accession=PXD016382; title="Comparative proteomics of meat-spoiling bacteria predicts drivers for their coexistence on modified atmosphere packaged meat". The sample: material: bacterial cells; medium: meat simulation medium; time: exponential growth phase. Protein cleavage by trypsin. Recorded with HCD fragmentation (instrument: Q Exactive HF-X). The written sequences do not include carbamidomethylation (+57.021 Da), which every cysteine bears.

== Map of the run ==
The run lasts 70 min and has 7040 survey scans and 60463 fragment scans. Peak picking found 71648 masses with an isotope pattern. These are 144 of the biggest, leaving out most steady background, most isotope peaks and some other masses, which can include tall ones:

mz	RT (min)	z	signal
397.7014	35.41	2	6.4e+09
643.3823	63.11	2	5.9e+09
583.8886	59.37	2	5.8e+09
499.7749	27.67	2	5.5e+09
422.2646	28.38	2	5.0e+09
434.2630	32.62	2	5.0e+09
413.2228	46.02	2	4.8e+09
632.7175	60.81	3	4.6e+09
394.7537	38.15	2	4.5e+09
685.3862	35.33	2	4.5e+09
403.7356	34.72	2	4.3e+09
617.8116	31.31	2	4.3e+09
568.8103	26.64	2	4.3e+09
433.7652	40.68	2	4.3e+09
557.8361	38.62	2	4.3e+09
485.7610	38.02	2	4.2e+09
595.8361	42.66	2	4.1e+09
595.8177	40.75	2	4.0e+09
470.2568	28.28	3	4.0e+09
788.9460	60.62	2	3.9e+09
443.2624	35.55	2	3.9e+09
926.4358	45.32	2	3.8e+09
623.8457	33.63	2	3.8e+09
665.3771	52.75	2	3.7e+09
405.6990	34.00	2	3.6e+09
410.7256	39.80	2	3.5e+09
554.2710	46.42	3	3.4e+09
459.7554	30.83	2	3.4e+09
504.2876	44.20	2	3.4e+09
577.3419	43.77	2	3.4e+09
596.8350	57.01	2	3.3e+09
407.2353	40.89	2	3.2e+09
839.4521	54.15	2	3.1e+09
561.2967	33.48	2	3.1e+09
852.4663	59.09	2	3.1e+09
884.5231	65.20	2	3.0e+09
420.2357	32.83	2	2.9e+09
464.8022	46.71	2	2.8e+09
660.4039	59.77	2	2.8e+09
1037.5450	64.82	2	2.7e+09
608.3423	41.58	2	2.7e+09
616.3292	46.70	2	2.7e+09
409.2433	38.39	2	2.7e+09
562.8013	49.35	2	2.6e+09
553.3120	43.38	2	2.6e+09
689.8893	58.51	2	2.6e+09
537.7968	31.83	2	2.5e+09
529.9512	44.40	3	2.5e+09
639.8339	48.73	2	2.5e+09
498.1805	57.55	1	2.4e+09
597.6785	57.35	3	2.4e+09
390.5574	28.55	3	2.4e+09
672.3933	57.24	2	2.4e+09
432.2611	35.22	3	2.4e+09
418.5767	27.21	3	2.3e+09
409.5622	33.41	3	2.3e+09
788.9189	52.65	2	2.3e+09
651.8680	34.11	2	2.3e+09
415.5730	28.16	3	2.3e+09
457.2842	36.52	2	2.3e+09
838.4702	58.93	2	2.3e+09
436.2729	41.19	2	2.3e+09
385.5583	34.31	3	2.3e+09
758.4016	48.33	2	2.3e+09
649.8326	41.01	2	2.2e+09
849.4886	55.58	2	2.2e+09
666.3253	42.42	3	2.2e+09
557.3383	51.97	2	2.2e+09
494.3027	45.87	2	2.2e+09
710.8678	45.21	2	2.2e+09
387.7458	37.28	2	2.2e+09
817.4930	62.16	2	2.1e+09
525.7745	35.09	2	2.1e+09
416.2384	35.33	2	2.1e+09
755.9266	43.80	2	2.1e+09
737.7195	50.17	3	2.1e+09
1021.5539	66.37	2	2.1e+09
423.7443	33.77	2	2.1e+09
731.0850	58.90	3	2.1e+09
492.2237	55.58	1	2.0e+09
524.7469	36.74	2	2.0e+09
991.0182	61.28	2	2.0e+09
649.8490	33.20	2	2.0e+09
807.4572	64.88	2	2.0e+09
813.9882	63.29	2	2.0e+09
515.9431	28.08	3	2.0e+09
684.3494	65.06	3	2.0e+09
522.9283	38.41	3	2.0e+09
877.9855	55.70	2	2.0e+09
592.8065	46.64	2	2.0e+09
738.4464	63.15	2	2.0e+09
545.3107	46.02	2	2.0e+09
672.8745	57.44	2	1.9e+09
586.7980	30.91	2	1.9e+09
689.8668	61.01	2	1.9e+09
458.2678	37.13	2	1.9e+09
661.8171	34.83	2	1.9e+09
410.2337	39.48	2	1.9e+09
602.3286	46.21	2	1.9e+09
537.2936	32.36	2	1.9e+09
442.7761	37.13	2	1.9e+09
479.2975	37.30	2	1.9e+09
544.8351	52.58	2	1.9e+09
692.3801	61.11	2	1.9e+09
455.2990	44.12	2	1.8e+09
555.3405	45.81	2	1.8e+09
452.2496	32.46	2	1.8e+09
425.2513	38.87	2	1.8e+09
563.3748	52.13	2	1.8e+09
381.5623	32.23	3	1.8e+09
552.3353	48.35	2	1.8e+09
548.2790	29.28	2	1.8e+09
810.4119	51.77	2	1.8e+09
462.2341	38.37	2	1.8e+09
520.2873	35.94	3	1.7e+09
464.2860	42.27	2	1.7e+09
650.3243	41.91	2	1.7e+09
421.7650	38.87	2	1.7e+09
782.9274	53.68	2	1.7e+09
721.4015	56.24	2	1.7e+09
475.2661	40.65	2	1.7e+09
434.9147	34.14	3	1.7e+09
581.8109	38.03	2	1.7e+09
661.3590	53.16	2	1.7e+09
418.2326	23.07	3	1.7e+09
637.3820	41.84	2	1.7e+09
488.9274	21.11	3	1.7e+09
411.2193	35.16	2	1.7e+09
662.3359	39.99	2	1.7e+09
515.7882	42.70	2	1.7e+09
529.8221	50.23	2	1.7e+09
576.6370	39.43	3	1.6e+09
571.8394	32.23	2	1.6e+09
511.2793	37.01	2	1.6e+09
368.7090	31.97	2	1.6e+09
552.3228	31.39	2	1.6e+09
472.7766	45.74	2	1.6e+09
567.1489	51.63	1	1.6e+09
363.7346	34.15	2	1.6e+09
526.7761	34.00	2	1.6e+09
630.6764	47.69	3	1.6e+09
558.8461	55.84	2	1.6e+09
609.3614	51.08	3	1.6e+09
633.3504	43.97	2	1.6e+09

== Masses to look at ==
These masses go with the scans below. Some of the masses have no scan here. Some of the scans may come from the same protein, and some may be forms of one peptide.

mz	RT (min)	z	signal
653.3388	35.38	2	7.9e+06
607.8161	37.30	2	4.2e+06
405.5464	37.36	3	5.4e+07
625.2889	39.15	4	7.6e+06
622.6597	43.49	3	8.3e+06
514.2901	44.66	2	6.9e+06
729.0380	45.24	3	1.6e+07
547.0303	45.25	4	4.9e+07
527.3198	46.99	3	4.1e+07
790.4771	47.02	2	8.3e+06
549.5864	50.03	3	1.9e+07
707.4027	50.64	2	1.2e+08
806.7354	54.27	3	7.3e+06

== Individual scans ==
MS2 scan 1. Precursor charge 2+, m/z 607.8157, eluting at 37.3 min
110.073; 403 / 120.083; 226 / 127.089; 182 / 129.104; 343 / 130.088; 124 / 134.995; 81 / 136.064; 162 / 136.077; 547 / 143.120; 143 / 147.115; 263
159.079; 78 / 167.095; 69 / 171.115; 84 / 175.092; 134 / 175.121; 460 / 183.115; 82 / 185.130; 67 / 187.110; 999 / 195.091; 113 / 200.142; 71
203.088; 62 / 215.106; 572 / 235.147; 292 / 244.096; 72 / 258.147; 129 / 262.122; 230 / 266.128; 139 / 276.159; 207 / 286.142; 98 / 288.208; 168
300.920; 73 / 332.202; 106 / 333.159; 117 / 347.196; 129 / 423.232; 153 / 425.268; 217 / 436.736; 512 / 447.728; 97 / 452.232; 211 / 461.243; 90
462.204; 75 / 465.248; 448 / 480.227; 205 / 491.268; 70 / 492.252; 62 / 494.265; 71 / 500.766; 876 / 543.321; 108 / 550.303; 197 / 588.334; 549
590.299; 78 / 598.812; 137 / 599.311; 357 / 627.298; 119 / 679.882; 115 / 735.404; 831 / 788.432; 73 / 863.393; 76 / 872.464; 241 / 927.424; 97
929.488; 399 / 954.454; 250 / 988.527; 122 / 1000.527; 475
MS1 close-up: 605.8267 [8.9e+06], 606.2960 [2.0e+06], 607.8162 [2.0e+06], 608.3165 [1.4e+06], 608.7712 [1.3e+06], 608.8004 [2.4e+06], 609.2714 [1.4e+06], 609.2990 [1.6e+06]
Ranked matches:
1. DVAGHFYHLR [99%]
Protein: Valine--tRNA ligase (valS, A0A291C1F8)
Identified fragments:
110.073 → imm(H)
120.083 → imm(F)
136.077 → imm(Y)
143.120 → internal VA-CO
167.095 → internal GH-CO
171.115 → internal VA
175.121 → y1
187.110 → a2
195.091 → internal GH
215.106 → b2
258.147 → a3
266.128 → internal AGH
286.142 → b3
288.208 → y2
425.268 → y3
436.736 → y6++
452.232 → a5
465.248 → y7++
480.227 → b5
492.252 → y8-NH3++
500.766 → y8++
550.303 → y9++
588.334 → y4
598.812 → precursor-H2O++
627.298 → b6
735.404 → y5
872.464 → y6
927.424 → b8
929.488 → y7
1000.527 → y8

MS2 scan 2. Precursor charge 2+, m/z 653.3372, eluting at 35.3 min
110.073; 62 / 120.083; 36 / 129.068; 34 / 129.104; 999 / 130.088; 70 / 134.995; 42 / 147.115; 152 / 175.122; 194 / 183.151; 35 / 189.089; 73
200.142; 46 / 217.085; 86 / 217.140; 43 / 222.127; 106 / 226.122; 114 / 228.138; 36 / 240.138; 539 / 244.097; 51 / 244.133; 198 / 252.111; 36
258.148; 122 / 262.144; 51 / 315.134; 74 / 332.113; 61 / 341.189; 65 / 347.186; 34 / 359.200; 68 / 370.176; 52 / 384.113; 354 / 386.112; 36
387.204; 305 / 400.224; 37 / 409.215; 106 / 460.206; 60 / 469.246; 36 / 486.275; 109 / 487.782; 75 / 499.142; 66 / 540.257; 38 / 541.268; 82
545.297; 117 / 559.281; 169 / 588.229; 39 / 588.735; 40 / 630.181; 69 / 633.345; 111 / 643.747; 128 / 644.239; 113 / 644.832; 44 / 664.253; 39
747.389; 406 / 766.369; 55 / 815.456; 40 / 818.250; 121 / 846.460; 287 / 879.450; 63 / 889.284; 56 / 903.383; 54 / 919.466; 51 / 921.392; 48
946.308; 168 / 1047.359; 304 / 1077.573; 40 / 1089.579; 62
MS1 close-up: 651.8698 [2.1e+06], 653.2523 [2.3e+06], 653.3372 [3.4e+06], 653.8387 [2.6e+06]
Ranked matches:
1. SEDKVNFVPDR [99%]
Protein: Valine--tRNA ligase (valS, A0A291C1F8)
Identified fragments:
120.083 → imm(F)
175.122 → y1
189.089 → a2
217.085 → b2
332.113 → b3
370.176 → y3-NH3
387.204 → y3
460.206 → b4
469.246 → y4-NH3
486.275 → y4
487.782 → y8++
541.268 → b5-H2O
545.297 → y9++
559.281 → b5
633.345 → y5
747.389 → y6
846.460 → y7
919.466 → b8
1089.579 → y9

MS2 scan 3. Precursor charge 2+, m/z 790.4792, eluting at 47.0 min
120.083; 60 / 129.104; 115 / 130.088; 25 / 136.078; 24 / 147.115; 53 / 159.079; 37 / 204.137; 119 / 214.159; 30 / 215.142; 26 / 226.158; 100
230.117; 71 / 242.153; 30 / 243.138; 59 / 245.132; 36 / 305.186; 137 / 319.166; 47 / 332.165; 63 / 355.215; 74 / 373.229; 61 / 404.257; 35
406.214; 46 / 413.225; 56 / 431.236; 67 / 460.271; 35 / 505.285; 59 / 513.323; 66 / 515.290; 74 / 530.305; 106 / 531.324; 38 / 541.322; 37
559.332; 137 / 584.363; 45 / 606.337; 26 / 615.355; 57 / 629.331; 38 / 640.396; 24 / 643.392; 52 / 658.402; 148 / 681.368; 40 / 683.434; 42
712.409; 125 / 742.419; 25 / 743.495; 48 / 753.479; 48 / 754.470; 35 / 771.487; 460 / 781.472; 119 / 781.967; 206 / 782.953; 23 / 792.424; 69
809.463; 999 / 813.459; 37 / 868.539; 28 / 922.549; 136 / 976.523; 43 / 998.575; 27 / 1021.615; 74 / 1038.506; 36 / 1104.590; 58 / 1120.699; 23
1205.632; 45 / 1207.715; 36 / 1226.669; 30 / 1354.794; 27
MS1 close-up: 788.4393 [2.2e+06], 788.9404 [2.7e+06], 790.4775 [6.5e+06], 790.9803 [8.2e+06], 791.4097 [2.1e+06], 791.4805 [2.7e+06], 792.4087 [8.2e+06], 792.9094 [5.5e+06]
Ranked matches:
1. KPFSVVIPPPNVTGK [99%]
Protein: Valine--tRNA ligase (valS, A0A291C1F8)
Identified fragments:
120.083 → imm(F)
129.104 → y1-H2O
130.088 → y1-NH3
147.115 → y1
159.079 → internal TG
204.137 → y2
226.158 → b2
245.132 → internal PF
305.186 → y3
332.165 → internal PFS
355.215 → b3-H2O
373.229 → b3
404.257 → y4
406.214 → internal PPPN
431.236 → internal PFSV
505.285 → internal PPPNV
530.305 → internal PFSVV
541.322 → b5-H2O
559.332 → b5
606.337 → internal PPPNVT
615.355 → y6
640.396 → b6-H2O
643.392 → internal PFSVVI
658.402 → b6
712.409 → y7
743.495 → a7
753.479 → b7-H2O
771.487 → b7
781.472 → precursor-H2O++
781.967 → precursor-NH3++
809.463 → y8
868.539 → b8
922.549 → y9
1021.615 → y10
1207.715 → y12
1354.794 → y13
Another precursor seems to contribute: QLLNNSEVVAPQIR, charge 2, m/z 790.95; its peaks: b2 242.153, y4 513.323, y5 584.363, y6 683.434, y9 998.575, y11 1226.669

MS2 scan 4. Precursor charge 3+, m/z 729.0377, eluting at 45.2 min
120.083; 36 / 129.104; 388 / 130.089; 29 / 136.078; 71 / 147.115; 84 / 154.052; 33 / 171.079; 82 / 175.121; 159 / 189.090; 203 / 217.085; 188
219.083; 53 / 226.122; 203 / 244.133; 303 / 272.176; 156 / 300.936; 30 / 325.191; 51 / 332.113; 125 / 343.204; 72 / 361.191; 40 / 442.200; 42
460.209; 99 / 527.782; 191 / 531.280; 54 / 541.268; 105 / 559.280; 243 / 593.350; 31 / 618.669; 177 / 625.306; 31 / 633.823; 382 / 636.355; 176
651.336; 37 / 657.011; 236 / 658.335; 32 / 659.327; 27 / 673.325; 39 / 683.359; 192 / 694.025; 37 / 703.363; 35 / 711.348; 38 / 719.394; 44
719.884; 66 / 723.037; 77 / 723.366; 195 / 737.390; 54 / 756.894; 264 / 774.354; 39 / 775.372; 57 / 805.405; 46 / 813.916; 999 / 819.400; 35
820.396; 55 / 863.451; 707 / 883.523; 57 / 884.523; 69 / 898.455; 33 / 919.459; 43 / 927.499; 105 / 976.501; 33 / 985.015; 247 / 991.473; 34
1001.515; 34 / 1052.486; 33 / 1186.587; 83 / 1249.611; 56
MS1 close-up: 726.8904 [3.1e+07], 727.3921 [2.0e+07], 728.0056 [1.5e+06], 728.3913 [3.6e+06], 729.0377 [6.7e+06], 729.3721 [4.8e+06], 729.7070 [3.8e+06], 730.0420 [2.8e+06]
Relative to scan 2, the neutral mass is about 879.43 Da heavier. The peaks in common include scan 2's b2, b3, b4, b5, b8 and y1. Shifted by that mass, divided by the ion's charge: that scan's y8++ to 927.499 (y15++ here), y9++ to 985.015 (y16++ here).
Ranked matches:
1. SEDKVNFVPDRFDAQYVR [99%]
Protein: Valine--tRNA ligase (valS, A0A291C1F8)
Identified fragments:
120.083 → imm(F)
136.078 → imm(Y)
175.121 → y1
189.090 → a2
217.085 → b2
244.133 → internal DK
332.113 → b3
343.204 → internal DKV
361.191 → internal VNF
442.200 → b4-H2O
460.209 → b4
527.782 → y8++
531.280 → a5
541.268 → b5-H2O
559.280 → b5
618.669 → y15+++
625.306 → y10-NH3++
633.823 → y10++
636.355 → y5
657.011 → y16+++
673.325 → b6
683.359 → y11++
723.037 → precursor-H2O+++
723.366 → precursor-NH3+++
756.894 → y12++
775.372 → b13++
805.405 → y13-NH3++
813.916 → y13++
820.396 → b7
863.451 → y14++
898.455 → y7
919.459 → b8
927.499 → y15++
976.501 → y16-NH3++
985.015 → y16++
1249.611 → y10-NH3

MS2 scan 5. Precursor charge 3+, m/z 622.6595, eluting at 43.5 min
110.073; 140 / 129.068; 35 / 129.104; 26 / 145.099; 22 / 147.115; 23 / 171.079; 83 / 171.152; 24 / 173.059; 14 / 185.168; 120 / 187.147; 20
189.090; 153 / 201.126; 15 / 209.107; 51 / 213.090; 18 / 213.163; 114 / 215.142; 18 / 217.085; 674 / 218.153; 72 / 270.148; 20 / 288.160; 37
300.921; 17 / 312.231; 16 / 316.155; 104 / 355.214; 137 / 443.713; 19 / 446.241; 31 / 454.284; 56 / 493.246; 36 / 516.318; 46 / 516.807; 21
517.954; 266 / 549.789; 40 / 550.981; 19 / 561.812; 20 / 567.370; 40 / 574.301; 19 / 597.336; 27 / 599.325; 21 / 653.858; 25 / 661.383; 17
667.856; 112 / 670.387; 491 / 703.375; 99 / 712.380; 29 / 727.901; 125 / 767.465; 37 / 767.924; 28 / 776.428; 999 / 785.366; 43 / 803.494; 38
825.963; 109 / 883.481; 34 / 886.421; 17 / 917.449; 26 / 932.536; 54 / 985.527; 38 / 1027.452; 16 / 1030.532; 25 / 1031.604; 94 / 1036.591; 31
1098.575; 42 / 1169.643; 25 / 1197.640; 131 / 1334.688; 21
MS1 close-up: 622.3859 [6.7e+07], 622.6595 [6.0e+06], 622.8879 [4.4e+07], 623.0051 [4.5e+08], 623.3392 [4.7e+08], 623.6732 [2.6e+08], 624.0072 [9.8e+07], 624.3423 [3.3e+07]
Ranked matches: not identified

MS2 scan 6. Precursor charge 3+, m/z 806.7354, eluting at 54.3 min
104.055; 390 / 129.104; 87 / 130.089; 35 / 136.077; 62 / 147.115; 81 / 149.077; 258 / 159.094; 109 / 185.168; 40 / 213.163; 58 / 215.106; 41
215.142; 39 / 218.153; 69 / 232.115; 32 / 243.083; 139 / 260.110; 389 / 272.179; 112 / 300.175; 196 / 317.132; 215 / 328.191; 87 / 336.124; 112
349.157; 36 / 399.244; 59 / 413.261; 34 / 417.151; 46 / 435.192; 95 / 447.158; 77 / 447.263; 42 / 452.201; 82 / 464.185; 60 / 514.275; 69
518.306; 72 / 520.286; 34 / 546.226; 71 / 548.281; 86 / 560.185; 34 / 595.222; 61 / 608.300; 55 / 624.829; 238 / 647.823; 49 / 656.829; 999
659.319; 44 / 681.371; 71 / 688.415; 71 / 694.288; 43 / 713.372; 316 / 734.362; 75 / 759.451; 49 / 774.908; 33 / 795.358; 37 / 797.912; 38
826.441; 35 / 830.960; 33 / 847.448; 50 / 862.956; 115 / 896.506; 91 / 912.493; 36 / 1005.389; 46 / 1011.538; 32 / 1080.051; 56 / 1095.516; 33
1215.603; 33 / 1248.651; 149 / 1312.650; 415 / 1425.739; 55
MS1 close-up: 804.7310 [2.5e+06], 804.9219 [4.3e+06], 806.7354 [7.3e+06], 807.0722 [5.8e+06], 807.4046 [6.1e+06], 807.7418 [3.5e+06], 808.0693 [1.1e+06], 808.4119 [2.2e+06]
Ranked matches:
1. MQGYDVLWLPGM[+15.9949]DHAGIATQAK [99%]
Protein: Valine--tRNA ligase (valS, A0A291C1F8)
Identified fragments:
104.055 → imm(M)
129.104 → y1-H2O
130.089 → y1-NH3
136.077 → imm(Y)
147.115 → y1
159.094 → imm(W)
185.168 → internal VL-CO
213.163 → internal VL
215.106 → internal DV
218.153 → y2
232.115 → a2
243.083 → b2-NH3
260.110 → b2
272.179 → internal LW-CO
300.175 → internal LW
317.132 → b3
328.191 → internal DVL
336.124 → internal GYD
349.157 → internal QGY
399.244 → internal VLW
413.261 → internal LWL
417.151 → internal PGM[+15.9949]D
435.192 → internal GYDV
447.263 → y4
464.185 → internal QGYD
514.275 → internal DVLW
518.306 → y5
595.222 → b5
608.300 → y12++
624.829 → y13-CH4SO++
647.823 → y13-H2O++
656.829 → y13++
681.371 → y14-CH4SO++
688.415 → y7
713.372 → y14++
759.451 → y8
830.960 → y16-CH4SO++
862.956 → y16++
896.506 → y9
912.493 → y17++
1011.538 → y10
1080.051 → y20++
1215.603 → y12
1248.651 → y13-CH4SO
1312.650 → y13
1425.739 → y14

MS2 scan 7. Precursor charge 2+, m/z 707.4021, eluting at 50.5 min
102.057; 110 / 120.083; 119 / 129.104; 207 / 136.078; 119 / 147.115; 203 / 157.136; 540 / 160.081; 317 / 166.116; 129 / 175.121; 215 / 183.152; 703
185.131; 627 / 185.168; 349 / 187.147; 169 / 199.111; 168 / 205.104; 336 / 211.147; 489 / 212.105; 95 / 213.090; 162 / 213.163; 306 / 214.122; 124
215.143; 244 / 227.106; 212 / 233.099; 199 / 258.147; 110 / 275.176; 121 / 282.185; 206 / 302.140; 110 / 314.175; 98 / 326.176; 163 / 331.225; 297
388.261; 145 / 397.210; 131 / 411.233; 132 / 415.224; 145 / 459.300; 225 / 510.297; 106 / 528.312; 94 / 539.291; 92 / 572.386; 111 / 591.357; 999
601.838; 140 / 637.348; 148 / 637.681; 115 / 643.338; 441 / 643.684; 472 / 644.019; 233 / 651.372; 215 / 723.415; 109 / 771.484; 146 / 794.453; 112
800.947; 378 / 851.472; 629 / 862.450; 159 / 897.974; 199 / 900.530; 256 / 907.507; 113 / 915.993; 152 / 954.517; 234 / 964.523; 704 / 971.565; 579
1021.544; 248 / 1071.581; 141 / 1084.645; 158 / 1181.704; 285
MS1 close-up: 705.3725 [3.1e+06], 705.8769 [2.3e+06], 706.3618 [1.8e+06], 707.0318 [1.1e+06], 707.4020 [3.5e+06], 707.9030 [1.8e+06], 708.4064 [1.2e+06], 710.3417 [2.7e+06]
Ranked matches:
1. MTPLAEQALALQK [99%]
Protein: Valine--tRNA ligase (valS, A0A291C1F8)
Identified fragments:
102.057 → imm(E)
129.104 → y1-H2O
147.115 → y1
205.104 → a2
233.099 → b2
258.147 → y2-NH3
275.176 → y2
282.185 → internal PLA
314.175 → internal LAE
388.261 → y3
411.233 → internal PLAE
459.300 → y4
539.291 → internal PLAEQ
572.386 → y5
591.357 → y11++
771.484 → y7
900.530 → y8
971.565 → y9
1084.645 → y10
1181.704 → y11

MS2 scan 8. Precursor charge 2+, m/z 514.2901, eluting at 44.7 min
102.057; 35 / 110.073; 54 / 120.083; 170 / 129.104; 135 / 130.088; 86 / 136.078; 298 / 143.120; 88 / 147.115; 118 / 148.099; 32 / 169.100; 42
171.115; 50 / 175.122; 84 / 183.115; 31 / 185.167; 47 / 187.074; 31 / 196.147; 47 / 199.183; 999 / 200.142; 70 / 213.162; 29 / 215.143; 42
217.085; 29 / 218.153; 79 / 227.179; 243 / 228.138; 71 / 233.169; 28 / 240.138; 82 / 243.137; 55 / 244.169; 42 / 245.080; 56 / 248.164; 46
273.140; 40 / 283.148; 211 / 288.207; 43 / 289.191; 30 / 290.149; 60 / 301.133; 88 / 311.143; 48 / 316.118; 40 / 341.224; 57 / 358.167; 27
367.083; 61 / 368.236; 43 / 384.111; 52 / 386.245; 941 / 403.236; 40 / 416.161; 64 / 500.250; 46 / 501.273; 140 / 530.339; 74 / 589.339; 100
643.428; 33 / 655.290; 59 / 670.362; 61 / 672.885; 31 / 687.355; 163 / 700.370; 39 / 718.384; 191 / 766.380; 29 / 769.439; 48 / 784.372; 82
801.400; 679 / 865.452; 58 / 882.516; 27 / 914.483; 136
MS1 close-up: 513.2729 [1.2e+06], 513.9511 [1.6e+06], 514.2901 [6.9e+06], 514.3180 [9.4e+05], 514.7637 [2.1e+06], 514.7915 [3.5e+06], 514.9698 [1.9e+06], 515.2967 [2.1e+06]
Ranked matches:
1. IINWDPAAK [99%]
Protein: Valine--tRNA ligase (valS, A0A291C1F8)
Identified fragments:
129.104 → y1-H2O
130.088 → y1-NH3
147.115 → y1
169.100 → internal PA
199.183 → a2
200.142 → y2-H2O
218.153 → y2
227.179 → b2
228.138 → internal IN
240.138 → internal PAA
273.140 → internal NW-CO
289.191 → y3
301.133 → internal NW
341.224 → b3
368.236 → y4-H2O
386.245 → y4
416.161 → internal NWD
501.273 → y5
687.355 → y6
784.372 → y7-NH3
801.400 → y7
914.483 → y8

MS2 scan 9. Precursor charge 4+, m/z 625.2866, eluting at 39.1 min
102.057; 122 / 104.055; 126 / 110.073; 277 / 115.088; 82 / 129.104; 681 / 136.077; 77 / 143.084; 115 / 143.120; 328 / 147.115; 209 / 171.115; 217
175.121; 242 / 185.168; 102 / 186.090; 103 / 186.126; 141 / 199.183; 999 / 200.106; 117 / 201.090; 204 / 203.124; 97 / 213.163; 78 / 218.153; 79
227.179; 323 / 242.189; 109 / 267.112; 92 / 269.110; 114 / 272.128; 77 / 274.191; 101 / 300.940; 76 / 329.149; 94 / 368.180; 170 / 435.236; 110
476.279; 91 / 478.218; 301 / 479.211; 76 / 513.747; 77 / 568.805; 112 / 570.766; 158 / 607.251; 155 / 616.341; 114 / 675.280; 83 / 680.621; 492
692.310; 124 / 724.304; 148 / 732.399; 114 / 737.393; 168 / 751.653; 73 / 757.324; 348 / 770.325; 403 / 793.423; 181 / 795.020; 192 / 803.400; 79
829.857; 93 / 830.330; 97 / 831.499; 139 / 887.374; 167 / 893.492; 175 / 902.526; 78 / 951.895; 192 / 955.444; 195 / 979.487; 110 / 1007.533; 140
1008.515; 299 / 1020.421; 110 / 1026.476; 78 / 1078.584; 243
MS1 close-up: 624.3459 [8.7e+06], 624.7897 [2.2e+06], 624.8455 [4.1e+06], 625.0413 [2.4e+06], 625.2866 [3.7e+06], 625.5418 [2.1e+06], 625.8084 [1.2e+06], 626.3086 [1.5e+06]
Ranked matches:
1. IIVMHEDGSMNENAGKYEGMDR with an M+2 precursor [99%]
Protein: Valine--tRNA ligase (valS, A0A291C1F8)
Identified fragments:
102.057 → imm(E)
104.055 → imm(M)
110.073 → imm(H)
136.077 → imm(Y)
175.121 → y1
185.168 → internal IV-CO
186.090 → internal NA
186.126 → internal GK
199.183 → a2
213.163 → internal IV
227.179 → b2
267.112 → internal HE
269.110 → internal MH
368.180 → internal VMH
478.218 → y4
513.747 → y9++
570.766 → y10++
680.621 → y18+++
692.310 → y12++
724.304 → y19+++
757.324 → y20+++
770.325 → y6
795.020 → y21+++
829.857 → y15++
887.374 → y16++
951.895 → y17++
955.444 → y8
1020.421 → y18++
1026.476 → y9

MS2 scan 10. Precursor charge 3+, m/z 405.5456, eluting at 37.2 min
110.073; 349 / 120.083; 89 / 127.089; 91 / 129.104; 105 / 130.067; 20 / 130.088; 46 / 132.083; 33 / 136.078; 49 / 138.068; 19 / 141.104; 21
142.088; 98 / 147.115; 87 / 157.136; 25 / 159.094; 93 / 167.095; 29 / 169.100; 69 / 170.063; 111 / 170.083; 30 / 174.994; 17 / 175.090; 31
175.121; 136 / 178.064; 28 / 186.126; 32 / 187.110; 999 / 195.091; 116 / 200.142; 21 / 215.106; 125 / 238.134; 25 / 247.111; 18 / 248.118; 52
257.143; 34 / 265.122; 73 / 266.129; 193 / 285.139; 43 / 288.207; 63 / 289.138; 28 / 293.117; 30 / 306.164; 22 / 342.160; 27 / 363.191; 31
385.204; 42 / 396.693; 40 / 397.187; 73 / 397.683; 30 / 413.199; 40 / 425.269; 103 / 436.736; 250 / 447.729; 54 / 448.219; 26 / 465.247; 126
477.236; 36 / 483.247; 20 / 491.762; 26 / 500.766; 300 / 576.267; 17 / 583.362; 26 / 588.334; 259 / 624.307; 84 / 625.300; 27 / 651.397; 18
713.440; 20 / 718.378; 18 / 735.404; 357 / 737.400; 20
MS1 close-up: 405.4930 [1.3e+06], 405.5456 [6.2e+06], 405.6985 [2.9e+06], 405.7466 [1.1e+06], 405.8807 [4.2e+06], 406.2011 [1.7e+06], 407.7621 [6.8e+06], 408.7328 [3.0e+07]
Same neutral mass as scan 1, at another charge and at about the same time. Recurring here: scan 1's y1, y2, y3, y4, y5, y6++, y7++ and y8++.
Ranked matches:
1. DVAGHFYHLR [99%]
Protein: Valine--tRNA ligase (valS, A0A291C1F8)
Identified fragments:
110.073 → imm(H)
120.083 → imm(F)
136.078 → imm(Y)
167.095 → internal GH-CO
175.121 → y1
187.110 → a2
195.091 → internal GH
215.106 → b2
257.143 → internal HF-CO
266.129 → internal AGH
285.139 → internal HF
288.207 → y2
342.160 → internal GHF
413.199 → internal AGHF
425.269 → y3
436.736 → y6++
465.247 → y7++
500.766 → y8++
588.334 → y4
718.378 → y5-NH3
735.404 → y5

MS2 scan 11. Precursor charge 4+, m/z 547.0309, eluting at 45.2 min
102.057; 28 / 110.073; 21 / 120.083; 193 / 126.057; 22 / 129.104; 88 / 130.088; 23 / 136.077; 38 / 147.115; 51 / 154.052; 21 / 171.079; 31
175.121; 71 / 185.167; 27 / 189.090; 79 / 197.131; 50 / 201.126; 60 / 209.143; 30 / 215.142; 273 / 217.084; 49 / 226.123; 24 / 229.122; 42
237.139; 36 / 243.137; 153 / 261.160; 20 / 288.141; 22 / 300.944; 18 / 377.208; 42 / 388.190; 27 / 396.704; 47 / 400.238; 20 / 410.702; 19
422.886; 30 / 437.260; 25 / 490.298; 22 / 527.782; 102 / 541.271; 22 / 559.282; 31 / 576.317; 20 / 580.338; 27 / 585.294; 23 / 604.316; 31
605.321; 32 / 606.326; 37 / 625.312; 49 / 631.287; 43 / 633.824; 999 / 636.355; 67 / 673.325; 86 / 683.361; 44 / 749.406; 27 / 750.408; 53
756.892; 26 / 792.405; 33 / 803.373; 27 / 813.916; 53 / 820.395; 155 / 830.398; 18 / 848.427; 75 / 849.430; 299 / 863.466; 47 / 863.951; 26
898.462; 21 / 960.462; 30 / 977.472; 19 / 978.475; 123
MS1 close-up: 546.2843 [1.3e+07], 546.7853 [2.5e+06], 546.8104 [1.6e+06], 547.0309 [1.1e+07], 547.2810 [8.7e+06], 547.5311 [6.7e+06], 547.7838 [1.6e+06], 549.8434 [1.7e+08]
Same neutral mass as scan 4, at another charge and at about the same time. Recurring here: that scan's y1, y5, y7, y8++, y10++, y11++, y12++ and y13++.
Ranked matches:
1. SEDKVNFVPDRFDAQYVR [99%]
Protein: Valine--tRNA ligase (valS, A0A291C1F8)
Identified fragments:
102.057 → imm(E)
120.083 → imm(F)
136.077 → imm(Y)
175.121 → y1
189.090 → a2
197.131 → internal VP
217.084 → b2
410.702 → b7++
422.886 → y10+++
437.260 → y3
527.782 → y8++
541.271 → b5-H2O
559.282 → b5
585.294 → y9++
625.312 → y10-NH3++
633.824 → y10++
636.355 → y5
673.325 → b6
683.361 → y11++
756.892 → y12++
792.405 → a7
803.373 → b7-NH3
813.916 → y13++
820.395 → b7
898.462 → y7
Another precursor seems to contribute: IEGWDITEK, charge 2, m/z 545.78; its peaks: y1 147.115, b2 243.137, y3 377.208, y5 605.321, y7 848.427, y8 977.472

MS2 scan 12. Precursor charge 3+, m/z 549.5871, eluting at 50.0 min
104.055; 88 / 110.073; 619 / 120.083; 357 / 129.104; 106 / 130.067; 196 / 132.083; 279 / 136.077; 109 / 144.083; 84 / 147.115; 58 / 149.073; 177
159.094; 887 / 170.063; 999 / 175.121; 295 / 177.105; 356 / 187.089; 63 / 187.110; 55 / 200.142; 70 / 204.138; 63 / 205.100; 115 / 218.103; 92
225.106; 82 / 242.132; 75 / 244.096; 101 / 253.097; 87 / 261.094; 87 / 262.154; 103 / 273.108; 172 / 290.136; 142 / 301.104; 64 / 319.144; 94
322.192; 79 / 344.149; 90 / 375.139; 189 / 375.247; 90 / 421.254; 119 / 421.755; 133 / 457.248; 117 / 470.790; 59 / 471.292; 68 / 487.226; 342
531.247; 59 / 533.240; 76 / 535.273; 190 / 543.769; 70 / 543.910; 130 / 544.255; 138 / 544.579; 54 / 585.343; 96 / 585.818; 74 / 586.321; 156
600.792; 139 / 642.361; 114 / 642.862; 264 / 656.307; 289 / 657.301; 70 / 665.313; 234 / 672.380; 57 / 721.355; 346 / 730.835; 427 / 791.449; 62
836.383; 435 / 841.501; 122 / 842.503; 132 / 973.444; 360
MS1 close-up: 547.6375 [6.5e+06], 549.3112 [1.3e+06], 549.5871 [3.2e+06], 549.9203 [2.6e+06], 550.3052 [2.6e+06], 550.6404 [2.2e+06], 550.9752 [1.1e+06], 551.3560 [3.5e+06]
Ranked matches:
1. WMENIHDWCISR [99%]
Protein: Valine--tRNA ligase (valS, A0A291C1F8)
Identified fragments:
104.055 → imm(M)
110.073 → imm(H)
159.094 → imm(W)
175.121 → y1
244.096 → internal EN
253.097 → internal HD
261.094 → internal ME
262.154 → y2
290.136 → a2
375.139 → internal MEN
487.226 → y7++
535.273 → y4
543.769 → y8++
543.910 → precursor-NH3+++
600.792 → y9++
656.307 → y10-H2O++
665.313 → y10++
721.355 → y5
730.835 → y11++
836.383 → y6
973.444 → y7

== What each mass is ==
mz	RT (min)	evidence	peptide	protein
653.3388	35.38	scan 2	SEDKVNFVPDR	valS
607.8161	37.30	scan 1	DVAGHFYHLR	valS
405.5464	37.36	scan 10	DVAGHFYHLR	valS
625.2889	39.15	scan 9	IIVMHEDGSMNENAGKYEGMDR with an M+2 precursor	valS
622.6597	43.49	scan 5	no label	-
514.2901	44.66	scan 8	IINWDPAAK	valS
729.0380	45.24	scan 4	SEDKVNFVPDRFDAQYVR	valS
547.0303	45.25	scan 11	SEDKVNFVPDRFDAQYVR	valS
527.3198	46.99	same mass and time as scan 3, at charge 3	KPFSVVIPPPNVTGK	valS
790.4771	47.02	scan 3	KPFSVVIPPPNVTGK	valS
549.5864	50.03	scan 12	WMENIHDWCISR	valS
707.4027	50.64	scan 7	MTPLAEQALALQK	valS
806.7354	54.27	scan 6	MQGYDVLWLPGM[+15.9949]DHAGIATQAK	valS

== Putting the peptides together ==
- Scans 1, 2, 3, 4, 6, 7, 8, 9, 10, 11 and 12: 9 peptides of Valine--tRNA ligase (valS, A0A291C1F8). These scans cover residues 40-54, 75-96, 178-186, 198-207, 298-319 and 368-410 of its 879 residues.